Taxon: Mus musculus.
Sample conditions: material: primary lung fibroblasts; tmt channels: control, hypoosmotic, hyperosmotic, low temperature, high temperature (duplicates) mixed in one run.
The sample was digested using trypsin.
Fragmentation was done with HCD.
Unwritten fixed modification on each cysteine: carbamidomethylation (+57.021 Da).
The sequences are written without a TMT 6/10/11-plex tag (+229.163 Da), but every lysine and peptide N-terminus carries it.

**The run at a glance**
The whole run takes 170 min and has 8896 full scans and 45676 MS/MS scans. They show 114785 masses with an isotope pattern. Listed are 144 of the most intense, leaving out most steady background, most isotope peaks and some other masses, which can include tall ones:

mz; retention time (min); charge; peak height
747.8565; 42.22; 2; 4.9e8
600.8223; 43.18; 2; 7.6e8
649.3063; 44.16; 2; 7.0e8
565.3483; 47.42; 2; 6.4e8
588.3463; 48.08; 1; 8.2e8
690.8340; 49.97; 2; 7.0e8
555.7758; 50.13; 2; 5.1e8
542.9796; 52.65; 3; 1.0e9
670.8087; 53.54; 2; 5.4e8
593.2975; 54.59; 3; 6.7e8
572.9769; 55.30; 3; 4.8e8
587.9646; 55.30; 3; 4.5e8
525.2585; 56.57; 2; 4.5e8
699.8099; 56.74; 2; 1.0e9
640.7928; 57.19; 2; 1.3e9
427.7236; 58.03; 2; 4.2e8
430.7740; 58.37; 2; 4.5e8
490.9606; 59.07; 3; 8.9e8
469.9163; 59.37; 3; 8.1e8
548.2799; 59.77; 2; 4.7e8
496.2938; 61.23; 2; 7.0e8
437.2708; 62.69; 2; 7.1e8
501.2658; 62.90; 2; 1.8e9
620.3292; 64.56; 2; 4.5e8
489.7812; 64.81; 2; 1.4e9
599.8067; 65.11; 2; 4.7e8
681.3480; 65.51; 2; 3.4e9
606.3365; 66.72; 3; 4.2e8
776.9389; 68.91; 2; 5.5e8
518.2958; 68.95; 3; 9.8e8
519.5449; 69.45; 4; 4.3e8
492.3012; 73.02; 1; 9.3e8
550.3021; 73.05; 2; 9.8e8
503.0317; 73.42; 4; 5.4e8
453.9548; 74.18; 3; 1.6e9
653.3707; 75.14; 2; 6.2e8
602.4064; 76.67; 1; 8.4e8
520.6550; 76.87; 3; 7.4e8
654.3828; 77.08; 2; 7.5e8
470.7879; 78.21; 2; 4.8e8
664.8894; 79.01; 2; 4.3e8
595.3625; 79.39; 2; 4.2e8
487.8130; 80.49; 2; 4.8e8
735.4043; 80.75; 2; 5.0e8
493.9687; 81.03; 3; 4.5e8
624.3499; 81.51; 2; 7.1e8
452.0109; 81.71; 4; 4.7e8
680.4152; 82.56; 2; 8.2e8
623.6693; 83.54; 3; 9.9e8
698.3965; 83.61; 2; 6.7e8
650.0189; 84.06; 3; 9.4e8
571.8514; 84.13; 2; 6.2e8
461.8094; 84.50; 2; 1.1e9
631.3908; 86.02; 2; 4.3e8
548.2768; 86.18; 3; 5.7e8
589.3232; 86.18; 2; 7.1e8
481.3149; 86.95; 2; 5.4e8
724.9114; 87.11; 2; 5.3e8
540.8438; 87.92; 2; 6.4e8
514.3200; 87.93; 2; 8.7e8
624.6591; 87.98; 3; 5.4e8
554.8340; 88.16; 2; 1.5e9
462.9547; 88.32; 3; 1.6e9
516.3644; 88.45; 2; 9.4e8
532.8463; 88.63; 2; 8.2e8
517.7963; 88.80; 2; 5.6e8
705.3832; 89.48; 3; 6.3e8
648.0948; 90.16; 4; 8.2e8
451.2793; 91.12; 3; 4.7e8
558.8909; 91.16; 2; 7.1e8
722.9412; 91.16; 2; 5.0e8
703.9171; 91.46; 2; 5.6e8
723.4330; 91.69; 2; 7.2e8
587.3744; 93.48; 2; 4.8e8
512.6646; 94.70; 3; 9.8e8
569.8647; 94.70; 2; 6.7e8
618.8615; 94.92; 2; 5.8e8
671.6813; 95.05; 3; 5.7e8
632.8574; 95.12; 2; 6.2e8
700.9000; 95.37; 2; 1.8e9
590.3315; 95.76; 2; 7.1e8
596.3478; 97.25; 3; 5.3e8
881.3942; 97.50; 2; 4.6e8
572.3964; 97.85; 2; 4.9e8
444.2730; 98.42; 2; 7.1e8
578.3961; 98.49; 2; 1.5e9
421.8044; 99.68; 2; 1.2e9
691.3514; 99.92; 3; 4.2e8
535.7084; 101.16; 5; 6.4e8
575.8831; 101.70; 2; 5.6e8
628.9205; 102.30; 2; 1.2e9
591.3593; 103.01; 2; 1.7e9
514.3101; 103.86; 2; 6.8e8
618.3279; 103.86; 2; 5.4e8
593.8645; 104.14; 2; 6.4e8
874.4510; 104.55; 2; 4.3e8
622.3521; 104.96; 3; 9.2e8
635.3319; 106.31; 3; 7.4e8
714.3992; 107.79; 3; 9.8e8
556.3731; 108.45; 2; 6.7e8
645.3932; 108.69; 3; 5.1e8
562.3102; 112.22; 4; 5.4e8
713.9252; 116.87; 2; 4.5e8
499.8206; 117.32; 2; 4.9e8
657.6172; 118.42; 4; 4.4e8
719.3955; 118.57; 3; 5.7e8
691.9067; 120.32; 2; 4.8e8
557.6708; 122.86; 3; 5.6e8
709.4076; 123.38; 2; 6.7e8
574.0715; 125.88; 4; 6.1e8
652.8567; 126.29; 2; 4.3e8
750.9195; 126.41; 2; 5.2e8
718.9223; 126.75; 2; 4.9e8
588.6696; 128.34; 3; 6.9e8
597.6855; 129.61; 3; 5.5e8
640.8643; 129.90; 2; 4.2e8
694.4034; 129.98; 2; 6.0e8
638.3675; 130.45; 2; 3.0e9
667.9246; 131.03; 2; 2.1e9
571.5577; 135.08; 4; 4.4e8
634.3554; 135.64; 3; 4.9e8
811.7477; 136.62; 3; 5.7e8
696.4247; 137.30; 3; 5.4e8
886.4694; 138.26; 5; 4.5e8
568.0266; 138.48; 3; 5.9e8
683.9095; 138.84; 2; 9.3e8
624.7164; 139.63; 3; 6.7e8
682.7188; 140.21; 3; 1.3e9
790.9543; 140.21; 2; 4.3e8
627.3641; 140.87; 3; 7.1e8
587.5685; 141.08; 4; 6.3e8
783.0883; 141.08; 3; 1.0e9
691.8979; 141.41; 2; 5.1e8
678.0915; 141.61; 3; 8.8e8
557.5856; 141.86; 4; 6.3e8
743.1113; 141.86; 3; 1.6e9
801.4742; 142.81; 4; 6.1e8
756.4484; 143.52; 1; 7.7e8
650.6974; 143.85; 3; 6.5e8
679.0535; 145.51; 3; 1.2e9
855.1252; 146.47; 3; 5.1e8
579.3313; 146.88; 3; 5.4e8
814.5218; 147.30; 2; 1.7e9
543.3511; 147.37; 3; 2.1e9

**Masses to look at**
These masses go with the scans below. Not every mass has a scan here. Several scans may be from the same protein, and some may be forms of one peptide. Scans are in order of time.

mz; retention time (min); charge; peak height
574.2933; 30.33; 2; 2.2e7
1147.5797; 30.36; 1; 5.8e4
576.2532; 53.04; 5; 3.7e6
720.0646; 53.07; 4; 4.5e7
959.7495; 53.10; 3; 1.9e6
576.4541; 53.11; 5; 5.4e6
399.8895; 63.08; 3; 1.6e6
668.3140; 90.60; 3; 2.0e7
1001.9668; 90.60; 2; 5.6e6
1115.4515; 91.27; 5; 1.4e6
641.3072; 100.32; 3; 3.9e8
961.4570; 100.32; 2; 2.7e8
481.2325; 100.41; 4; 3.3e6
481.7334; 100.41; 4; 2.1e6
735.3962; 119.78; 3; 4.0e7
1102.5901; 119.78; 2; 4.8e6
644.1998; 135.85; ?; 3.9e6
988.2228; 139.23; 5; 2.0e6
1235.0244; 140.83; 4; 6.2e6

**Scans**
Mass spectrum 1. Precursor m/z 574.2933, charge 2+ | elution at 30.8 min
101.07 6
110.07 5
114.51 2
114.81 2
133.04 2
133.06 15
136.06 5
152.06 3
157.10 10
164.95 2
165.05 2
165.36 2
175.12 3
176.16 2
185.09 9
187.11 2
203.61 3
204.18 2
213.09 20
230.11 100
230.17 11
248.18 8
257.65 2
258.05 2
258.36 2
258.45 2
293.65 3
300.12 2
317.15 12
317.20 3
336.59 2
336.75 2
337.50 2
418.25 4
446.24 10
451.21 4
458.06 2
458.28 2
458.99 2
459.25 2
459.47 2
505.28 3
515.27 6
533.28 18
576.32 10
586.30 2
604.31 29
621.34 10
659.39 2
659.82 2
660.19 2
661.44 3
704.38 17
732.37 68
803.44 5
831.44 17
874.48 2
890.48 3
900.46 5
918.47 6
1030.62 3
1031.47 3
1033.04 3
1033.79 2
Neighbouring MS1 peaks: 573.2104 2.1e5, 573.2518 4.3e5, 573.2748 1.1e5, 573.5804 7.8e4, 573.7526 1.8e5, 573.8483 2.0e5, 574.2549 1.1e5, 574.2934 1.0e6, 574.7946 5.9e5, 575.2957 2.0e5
Sequence: SESAQVSPN
Assignment confidence: confident, 99%
Not ruled out: none
Fragment ions:
101.07,Q immonium
133.06,y1
157.10,internal SP-CO
185.09,internal SP
187.11,internal VS
213.09,y2-NH3
230.11,y2
230.17,whole tag
300.12,y3-NH3
317.15,y3
317.20,b1
418.25,a2
446.24,b2
505.28,a3
515.27,b3-H2O
533.28,b3
576.32,a4
586.30,b4-H2O
604.31,b4
704.38,a5
732.37,b5
803.44,a6
831.44,b6
890.48,a7
900.46,b7-H2O
918.47,b7

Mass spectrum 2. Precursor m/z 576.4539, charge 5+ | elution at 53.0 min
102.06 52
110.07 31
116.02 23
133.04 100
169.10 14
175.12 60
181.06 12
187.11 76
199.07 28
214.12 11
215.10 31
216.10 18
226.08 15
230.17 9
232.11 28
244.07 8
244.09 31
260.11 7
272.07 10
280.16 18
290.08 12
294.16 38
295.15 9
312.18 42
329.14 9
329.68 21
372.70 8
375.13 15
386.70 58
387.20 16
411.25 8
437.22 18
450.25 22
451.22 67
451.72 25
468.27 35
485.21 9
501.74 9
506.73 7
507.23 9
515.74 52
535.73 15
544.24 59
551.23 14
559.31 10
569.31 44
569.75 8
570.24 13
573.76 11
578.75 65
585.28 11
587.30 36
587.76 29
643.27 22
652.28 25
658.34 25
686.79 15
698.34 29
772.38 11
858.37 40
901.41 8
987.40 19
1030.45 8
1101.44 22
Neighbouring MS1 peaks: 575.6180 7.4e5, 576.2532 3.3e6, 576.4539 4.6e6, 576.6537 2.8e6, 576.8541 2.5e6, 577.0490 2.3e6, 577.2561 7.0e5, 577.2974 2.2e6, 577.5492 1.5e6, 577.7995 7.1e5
Sequence: GYHANEEGSECVDVNECETGVHR at M+1
Assignment confidence: confident, 99%
Not ruled out: none
Fragment ions:
102.06,E immonium
110.07,H immonium
133.04,C(cam) immonium
175.12,y1
187.11,internal VD-CO
214.12,internal VN
215.10,internal VD
216.10,internal NE-CO
226.08,internal NE-H2O
230.17,whole tag
232.11,internal CV-CO
244.09,internal NE
260.11,internal CV
272.07,internal EC-H2O
290.08,internal EC
294.16,b3++
295.15,y2-NH3
312.18,y2
329.14,internal DVN
329.68,b4++
375.13,internal CVD
386.70,b5++
411.25,y3
450.25,b2
451.22,b6++
468.27,y4
485.21,y8-H2O++
507.23,b7-NH3++
515.74,b7++
535.73,b8-NH3++
1101.44,y19-H2O++

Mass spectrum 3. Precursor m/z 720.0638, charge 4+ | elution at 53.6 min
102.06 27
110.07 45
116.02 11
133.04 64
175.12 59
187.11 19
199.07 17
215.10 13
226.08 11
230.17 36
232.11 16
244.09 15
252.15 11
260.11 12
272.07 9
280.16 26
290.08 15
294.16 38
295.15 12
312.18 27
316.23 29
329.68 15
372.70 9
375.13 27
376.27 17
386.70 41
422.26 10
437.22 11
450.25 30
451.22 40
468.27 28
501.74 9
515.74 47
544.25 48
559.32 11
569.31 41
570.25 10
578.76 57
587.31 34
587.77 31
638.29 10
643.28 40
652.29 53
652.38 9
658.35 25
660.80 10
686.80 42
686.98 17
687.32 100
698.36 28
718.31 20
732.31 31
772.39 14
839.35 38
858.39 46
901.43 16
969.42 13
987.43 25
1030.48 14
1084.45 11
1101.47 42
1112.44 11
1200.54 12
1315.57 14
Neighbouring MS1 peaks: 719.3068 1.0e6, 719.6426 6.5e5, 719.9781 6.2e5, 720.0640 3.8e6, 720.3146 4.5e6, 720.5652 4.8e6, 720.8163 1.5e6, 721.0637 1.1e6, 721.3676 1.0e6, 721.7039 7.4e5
Sequence: GYHANEEGSECVDVNECETGVHR
Assignment confidence: confident, 99%
Not ruled out: none
Fragment ions:
102.06,E immonium
110.07,H immonium
133.04,C(cam) immonium
175.12,y1
187.11,internal VD-CO
215.10,internal VD
226.08,internal NE-H2O
230.17,whole tag
232.11,internal CV-CO
244.09,internal NE
260.11,internal CV
272.07,internal EC-H2O
290.08,internal EC
294.16,b3++
295.15,y2-NH3
312.18,y2
329.68,b4++
375.13,internal CVD
386.70,b5++
422.26,a2
450.25,b2
451.22,b6++
468.27,y4
515.74,b7++
544.25,b8++
559.32,a3
569.31,y5
578.76,b9-H2O++
587.31,b3
587.77,b9++
643.28,b10-H2O++
652.29,b10++
658.35,b4
698.36,y6
732.31,b11++
772.39,b5
839.35,b13++
858.39,y7
901.43,b6
969.42,y8-H2O
987.43,y8
1030.48,b7
1084.45,y9-NH3
1101.47,y9
1200.54,y10
1315.57,y11

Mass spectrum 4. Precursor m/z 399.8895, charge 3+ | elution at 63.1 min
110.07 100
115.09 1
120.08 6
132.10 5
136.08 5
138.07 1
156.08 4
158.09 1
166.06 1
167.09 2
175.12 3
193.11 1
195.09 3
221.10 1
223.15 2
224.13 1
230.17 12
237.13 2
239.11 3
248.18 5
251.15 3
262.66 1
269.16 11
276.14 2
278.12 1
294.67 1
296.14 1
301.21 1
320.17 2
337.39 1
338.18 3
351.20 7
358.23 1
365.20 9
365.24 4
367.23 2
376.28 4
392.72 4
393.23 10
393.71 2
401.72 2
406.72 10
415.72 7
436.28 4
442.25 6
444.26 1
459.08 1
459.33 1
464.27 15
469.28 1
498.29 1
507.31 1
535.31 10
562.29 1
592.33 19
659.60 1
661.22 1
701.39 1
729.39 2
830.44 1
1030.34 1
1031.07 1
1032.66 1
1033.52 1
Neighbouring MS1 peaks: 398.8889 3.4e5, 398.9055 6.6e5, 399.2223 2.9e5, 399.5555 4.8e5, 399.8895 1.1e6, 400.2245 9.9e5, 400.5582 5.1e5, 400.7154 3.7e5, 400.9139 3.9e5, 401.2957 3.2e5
Sequence: YAAGHTVHL
Assignment confidence: confident, 99%
Not ruled out: none
Fragment ions:
110.07,H immonium
132.10,y1
136.08,Y immonium
167.09,internal GH-CO
195.09,internal GH
221.10,internal HT-H2O
230.17,whole tag
237.13,internal VH
239.11,internal HT
251.15,y2-H2O
269.16,y2
278.12,internal GHT-H2O
294.67,y5-H2O++
296.14,internal GHT
320.17,internal HTV-H2O
338.18,internal HTV
365.20,b5++
365.24,a1
393.23,b1
406.72,b6-H2O++
415.72,b6++
436.28,a2
464.27,b2
469.28,y4
507.31,a3
535.31,b3
592.33,b4
701.39,a5
729.39,b5
830.44,b6

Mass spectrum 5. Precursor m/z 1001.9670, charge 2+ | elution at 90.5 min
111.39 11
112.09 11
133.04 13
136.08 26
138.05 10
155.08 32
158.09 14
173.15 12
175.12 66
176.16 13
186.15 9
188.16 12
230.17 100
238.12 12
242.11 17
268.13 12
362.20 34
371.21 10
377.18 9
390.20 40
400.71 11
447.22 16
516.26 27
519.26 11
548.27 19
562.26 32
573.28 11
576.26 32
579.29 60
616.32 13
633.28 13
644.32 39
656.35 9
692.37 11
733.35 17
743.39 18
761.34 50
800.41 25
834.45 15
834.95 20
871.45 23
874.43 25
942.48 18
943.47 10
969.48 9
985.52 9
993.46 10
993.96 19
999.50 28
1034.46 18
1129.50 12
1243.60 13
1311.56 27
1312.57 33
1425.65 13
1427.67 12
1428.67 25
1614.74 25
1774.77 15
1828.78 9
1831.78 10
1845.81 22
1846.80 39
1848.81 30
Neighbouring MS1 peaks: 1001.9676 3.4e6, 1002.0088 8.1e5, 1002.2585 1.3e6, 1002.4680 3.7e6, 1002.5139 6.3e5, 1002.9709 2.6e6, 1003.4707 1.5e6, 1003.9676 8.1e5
Sequence: CGEGQLCYNLPGSYR
Assignment confidence: confident, 99%
Not ruled out: none
Fragment ions:
112.09,R-NH3 immonium
133.04,C(cam) immonium
136.08,Y immonium
158.09,y1-NH3
175.12,y1
230.17,whole tag
242.11,internal PGS
362.20,a1
390.20,b1
447.22,b2
548.27,a3
562.26,y5-NH3
576.26,b3
579.29,y5
633.28,b4
692.37,y6
733.35,a5
761.34,b5
874.43,b6
969.48,y8
993.46,precursor-NH3++
993.96,precursor-NH3++ iso1
1034.46,b7
1129.50,y9
1311.56,b9
1312.57,b9 iso1
1427.67,y12

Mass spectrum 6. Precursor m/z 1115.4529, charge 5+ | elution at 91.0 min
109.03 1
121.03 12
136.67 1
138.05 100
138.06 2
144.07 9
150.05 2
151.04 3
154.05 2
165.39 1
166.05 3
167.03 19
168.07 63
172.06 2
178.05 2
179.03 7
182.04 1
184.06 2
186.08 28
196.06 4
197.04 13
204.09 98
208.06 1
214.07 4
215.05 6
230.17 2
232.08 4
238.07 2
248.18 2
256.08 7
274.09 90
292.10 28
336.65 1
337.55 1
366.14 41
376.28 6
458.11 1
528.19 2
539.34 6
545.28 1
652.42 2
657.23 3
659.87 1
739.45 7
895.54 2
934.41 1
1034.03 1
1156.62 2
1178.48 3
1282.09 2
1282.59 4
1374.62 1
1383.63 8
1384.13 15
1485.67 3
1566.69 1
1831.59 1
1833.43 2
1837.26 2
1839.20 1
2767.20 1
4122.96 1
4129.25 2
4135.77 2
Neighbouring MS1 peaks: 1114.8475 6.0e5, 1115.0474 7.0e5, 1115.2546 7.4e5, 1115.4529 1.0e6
Sequence: EGETCGAEDNDTCGVSLYK, glycosylated (about 3010 Da of glycan, composition uncertain)
Assignment confidence: probable, 90%
Not ruled out: none
Fragment ions:
138.05,HexNAc fragment oxonium
144.07,HexNAc fragment oxonium
168.07,HexNAc-2H2O oxonium
186.08,HexNAc-H2O oxonium
204.09,HexNAc oxonium
230.17,whole tag
366.14,HexHexNAc oxonium
376.28,y1
528.19,Hex2HexNAc oxonium
539.34,y2
545.28,b3
652.42,y3
739.45,y4
895.54,y6
934.41,b7
1156.62,y8
1178.48,b9
1282.09,Y0++
1282.59,Y0++ iso1
1383.63,Y1++
1384.13,Y1++ iso1

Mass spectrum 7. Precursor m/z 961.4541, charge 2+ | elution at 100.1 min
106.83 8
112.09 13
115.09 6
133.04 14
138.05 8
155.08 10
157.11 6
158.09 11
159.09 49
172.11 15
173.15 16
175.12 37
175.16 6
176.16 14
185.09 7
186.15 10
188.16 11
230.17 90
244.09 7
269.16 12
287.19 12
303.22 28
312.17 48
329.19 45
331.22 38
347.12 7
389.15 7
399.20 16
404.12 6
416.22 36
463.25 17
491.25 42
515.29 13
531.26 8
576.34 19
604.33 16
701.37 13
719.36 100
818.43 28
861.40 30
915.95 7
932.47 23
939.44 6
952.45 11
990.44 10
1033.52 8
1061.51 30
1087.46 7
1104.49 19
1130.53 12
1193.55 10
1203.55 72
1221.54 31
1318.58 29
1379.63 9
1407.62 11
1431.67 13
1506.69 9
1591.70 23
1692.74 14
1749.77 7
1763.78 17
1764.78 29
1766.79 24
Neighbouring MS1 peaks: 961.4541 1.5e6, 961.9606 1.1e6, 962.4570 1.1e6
Sequence: TCIDVNECWVSPGR
Assignment confidence: confident, 99%
Not ruled out: none
Fragment ions:
112.09,R-NH3 immonium
133.04,C(cam) immonium
155.08,internal PG
157.11,y1-H2O
158.09,y1-NH3
159.09,W immonium
175.12,y1
185.09,internal SP
230.17,whole tag
244.09,internal NE
303.22,a1
312.17,y3-NH3
329.19,y3
331.22,b1
347.12,internal CW
389.15,internal CID
399.20,y4-NH3
404.12,internal NEC
416.22,y4
463.25,a2
491.25,b2
515.29,y5
576.34,a3
604.33,b3
701.37,y6
719.36,b4
818.43,b5
861.40,y7
932.47,b6
952.45,precursor-H2O++
990.44,y8
1033.52,a7
1061.51,b7
1087.46,y9-NH3
1104.49,y9
1193.55,a8
1203.55,y10
1221.54,b8
1318.58,y11
1379.63,a9
1407.62,b9
1431.67,y12
1506.69,b10
1591.70,y13

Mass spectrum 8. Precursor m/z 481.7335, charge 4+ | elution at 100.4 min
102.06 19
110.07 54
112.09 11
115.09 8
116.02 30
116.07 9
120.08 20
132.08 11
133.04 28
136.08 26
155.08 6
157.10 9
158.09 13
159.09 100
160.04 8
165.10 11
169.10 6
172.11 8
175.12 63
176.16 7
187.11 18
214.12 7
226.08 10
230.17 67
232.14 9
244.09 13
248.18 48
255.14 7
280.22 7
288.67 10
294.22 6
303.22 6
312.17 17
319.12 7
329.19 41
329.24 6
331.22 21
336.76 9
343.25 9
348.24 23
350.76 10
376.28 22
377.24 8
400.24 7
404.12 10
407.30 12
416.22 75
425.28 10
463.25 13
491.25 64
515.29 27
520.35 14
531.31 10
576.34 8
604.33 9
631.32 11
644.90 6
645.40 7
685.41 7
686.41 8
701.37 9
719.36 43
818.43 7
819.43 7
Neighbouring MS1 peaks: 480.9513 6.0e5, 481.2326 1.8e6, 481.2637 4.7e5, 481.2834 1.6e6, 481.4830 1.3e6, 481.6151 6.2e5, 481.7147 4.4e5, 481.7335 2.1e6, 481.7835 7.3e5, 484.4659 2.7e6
Sequence: TCIDVNECWVSPGR at M+2
Assignment confidence: confident, 98%
Not ruled out: none
Fragment ions:
102.06,E immonium
112.09,R-NH3 immonium
133.04,C(cam) immonium
155.08,internal PG
158.09,y1-NH3
159.09,W immonium
165.10,y3++
169.10,internal VS-H2O
175.12,y1
187.11,internal VS
214.12,internal VN
226.08,internal NE-H2O
230.17,whole tag
232.14,y2
244.09,internal NE
303.22,a1
312.17,y3-NH3
329.19,y3
331.22,b1
404.12,internal NEC
416.22,y4
463.25,a2
491.25,b2
515.29,y5
576.34,a3
604.33,b3
701.37,y6
719.36,b4
818.43,b5
819.43,b5 iso1

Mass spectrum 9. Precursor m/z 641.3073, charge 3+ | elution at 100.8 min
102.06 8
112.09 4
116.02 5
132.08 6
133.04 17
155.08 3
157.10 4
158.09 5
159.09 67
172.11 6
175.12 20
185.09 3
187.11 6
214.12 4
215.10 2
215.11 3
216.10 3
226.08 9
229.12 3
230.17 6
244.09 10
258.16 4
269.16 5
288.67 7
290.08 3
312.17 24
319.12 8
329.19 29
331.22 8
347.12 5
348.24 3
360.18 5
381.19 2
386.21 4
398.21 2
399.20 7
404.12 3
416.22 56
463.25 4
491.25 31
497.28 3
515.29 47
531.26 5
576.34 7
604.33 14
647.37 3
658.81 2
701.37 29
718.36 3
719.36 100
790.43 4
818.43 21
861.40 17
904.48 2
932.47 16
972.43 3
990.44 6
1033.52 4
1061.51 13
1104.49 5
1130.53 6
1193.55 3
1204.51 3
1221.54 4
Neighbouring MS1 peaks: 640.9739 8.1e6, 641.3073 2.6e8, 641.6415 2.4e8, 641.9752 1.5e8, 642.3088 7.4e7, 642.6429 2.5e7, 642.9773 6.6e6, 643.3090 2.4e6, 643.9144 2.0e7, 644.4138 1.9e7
The same neutral mass as scan 7, in a different charge state. The peaks in common include that scan's y1, y3, y4, y5, y6, y7, y8 and y9.
Sequence: TCIDVNECWVSPGR
Assignment confidence: confident, 99%
Not ruled out: none
Fragment ions:
102.06,E immonium
112.09,R-NH3 immonium
133.04,C(cam) immonium
155.08,internal PG
157.10,internal SP-CO
158.09,y1-NH3
159.09,W immonium
175.12,y1
185.09,internal SP
187.11,internal VS
214.12,internal VN
215.10,internal DV
215.11,y2-NH3
216.10,internal NE-CO
226.08,internal NE-H2O
229.12,internal ID
230.17,whole tag
244.09,internal NE
290.08,internal EC
312.17,y3-NH3
319.12,internal CW-CO
329.19,y3
331.22,b1
347.12,internal CW
398.21,y4-H2O
399.20,y4-NH3
404.12,internal NEC
416.22,y4
463.25,a2
491.25,b2
497.28,y5-H2O
515.29,y5
576.34,a3
604.33,b3
701.37,y6
719.36,b4
790.43,a5
818.43,b5
861.40,y7
904.48,a6
932.47,b6
972.43,y8-H2O
990.44,y8
1033.52,a7
1061.51,b7
1104.49,y9
1193.55,a8
1204.51,b8-NH3
1221.54,b8

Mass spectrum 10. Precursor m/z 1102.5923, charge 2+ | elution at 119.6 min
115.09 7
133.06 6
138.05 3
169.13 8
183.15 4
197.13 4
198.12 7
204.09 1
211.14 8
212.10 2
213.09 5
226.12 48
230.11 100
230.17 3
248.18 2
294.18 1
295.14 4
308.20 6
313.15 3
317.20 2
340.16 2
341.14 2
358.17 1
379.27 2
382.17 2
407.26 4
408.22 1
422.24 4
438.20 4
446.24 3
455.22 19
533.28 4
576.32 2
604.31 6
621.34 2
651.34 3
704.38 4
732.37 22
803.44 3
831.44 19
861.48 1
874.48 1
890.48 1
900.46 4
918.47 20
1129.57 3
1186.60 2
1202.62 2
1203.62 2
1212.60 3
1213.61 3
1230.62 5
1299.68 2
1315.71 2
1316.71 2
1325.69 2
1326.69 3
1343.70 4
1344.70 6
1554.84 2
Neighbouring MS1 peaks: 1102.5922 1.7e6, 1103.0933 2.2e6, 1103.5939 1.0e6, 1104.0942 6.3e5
Compared with scan 1, the neutral mass is about 1056.60 Da heavier. The peaks in common include that scan's b2, b3, b4, b5, b6, b7, y1 and y2.
Sequence: SESAQVSPNTIPLPVPQPN
Assignment confidence: confident, 99%
Not ruled out: none
Fragment ions:
133.06,y1
169.13,internal PV-CO
183.15,internal IP-CO
197.13,internal PV
198.12,internal PQ-CO
211.14,internal IP
212.10,y2-H2O
213.09,y2-NH3
226.12,internal PQ
230.11,y2
230.17,whole tag
294.18,internal PVP
295.14,internal PNT-H2O
308.20,internal PLP
313.15,internal PNT
317.20,b1
340.16,y3-H2O
341.14,y3-NH3
358.17,y3
407.26,internal PLPV
422.24,internal PVPQ
438.20,y4-NH3
446.24,b2
455.22,y4
533.28,b3
576.32,a4
604.31,b4
651.34,y6
704.38,a5
732.37,b5
803.44,a6
831.44,b6
861.48,y8
890.48,a7
900.46,b7-H2O
918.47,b7
1129.57,b9
1202.62,a10
1203.62,a10 iso1
1212.60,b10-H2O
1213.61,b10-H2O iso1
1230.62,b10
1315.71,a11
1316.71,a11 iso1
1325.69,b11-H2O
1326.69,b11-H2O iso1
1343.70,b11
1344.70,b11 iso1

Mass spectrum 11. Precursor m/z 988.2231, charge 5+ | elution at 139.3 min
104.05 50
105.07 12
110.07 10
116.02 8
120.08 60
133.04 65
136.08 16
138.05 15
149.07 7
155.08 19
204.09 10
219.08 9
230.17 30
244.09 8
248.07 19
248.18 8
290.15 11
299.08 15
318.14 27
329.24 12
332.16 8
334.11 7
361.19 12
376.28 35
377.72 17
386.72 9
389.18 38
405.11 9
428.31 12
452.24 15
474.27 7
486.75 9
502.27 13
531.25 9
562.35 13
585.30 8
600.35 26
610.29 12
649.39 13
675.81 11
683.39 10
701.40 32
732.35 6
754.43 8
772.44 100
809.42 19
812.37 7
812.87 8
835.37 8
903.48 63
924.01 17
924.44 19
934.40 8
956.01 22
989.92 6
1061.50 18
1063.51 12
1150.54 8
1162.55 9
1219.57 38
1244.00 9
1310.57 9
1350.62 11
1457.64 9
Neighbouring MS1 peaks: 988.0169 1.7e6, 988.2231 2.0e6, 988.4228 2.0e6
Sequence: VVGDTAMCSCFP(ox)GYAIMADGVSCEDQDECLMGTHDCSWK at M+3
Assignment confidence: likely, 75%
Not ruled out: VVGDTAMCSCFPGYAIM(ox)ADGVSCEDQDECLMGTHDCSWK at M+3 (unlikely, 20%)
Too few site-determining ions to place the modification firmly.
Fragment ions under the best match:
104.05,M immonium
110.07,H immonium
120.08,F immonium
133.04,C(cam) immonium
136.08,Y immonium
230.17,whole tag
244.09,internal DQ
248.07,internal CS
318.14,internal FP(ox)G
329.24,b1
376.28,y1
405.11,internal CED
428.31,b2
531.25,y6++
562.35,y2
600.35,b4
610.29,y8++
649.39,y3
675.81,y9++
683.39,b5-H2O
701.40,b5
732.35,y10++
754.43,b6-H2O
772.44,b6
809.42,y4
812.37,y11++
812.87,y11++ iso1
903.48,b7
924.44,y5
934.40,y13++
989.92,y14-NH3++
1061.50,y6
1063.51,b8
1150.54,b9
1162.55,y7
1219.57,y8
1244.00,y18++
1310.57,b10
1350.62,y9
1457.64,b11

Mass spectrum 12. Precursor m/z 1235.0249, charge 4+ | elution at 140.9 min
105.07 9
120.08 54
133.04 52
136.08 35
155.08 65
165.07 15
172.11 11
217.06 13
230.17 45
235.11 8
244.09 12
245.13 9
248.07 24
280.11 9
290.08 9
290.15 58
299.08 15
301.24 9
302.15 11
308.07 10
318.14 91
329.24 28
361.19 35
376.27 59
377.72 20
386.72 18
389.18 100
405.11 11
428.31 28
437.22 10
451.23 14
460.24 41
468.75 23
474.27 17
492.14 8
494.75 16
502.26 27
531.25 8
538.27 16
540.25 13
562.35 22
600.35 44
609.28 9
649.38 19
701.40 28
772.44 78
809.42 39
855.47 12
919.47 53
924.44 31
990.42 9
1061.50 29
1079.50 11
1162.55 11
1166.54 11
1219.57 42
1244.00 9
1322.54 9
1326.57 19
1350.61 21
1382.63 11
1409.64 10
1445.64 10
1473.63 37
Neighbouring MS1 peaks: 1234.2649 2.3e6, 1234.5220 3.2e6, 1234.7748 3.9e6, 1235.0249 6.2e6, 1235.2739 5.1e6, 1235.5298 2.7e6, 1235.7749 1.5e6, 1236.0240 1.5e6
Sequence: VVGDTAM(ox)CSCFPGYAIMADGVSCEDQDECLMGTHDCSWK at M+3
Assignment confidence: confident, 98%
Not ruled out: none
Fragment ions:
120.08,F immonium
133.04,C(cam) immonium
136.08,Y immonium
155.08,internal PG
230.17,whole tag
235.11,internal YA
244.09,internal DQ
245.13,internal FP
248.07,internal CS
290.08,internal CE
301.24,a1
302.15,internal FPG
308.07,internal M(ox)C
318.14,internal PGY
329.24,b1
376.27,y1
389.18,internal PGYA
405.11,internal CED
428.31,b2
492.14,internal SCED
502.26,internal PGYAI
531.25,y6++
562.35,y2
600.35,b4
649.38,y3
701.40,b5
772.44,b6
809.42,y4
855.47,b7-CH4SO
919.47,b7
924.44,y5
1061.50,y6
1079.50,b8
1162.55,y7
1166.54,b9
1219.57,y8
1244.00,y18++
1326.57,b10
1350.61,y9
1409.64,b11-CH4SO
1445.64,a11
1473.63,b11

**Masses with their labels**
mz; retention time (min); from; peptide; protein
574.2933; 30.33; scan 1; SESAQVSPN; Fbln2
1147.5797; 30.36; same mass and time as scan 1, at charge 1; SESAQVSPN; Fbln2
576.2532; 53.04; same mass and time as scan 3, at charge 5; GYHANEEGSECVDVNECETGVHR; Fbln2
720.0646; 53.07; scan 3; GYHANEEGSECVDVNECETGVHR; Fbln2
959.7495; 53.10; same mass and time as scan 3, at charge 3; GYHANEEGSECVDVNECETGVHR; Fbln2
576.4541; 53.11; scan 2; GYHANEEGSECVDVNECETGVHR at M+1; Fbln2
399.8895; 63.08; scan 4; YAAGHTVHL; Fbln2
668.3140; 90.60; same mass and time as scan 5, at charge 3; CGEGQLCYNLPGSYR; Fbln2
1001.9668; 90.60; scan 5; CGEGQLCYNLPGSYR; Fbln2
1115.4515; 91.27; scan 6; EGETCGAEDNDTCGVSLYK, glycosylated (about 3010 Da of glycan, composition uncertain); Fbln2
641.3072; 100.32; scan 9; TCIDVNECWVSPGR; Fbln2
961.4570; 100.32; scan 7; TCIDVNECWVSPGR; Fbln2
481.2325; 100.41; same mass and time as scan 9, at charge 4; TCIDVNECWVSPGR; Fbln2
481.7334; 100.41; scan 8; TCIDVNECWVSPGR at M+2; Fbln2
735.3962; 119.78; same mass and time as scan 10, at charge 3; SESAQVSPNTIPLPVPQPN; Fbln2
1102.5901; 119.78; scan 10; SESAQVSPNTIPLPVPQPN; Fbln2
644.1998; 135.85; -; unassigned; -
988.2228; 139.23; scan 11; VVGDTAMCSCFP(ox)GYAIMADGVSCEDQDECLMGTHDCSWK at M+3 (site uncertain); Fbln2
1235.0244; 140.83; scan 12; VVGDTAM(ox)CSCFPGYAIMADGVSCEDQDECLMGTHDCSWK at M+3; Fbln2

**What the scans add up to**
- Scans 1, 2, 3, 4, 5, 6, 7, 8, 9, 10, 11 and 12: 8 peptides of Fibulin-2 (Fbln2, P37889). These scans cover residues 145-153, 488-506, 653-671, 685-723, 883-920 and 935-948 of its 1221 residues.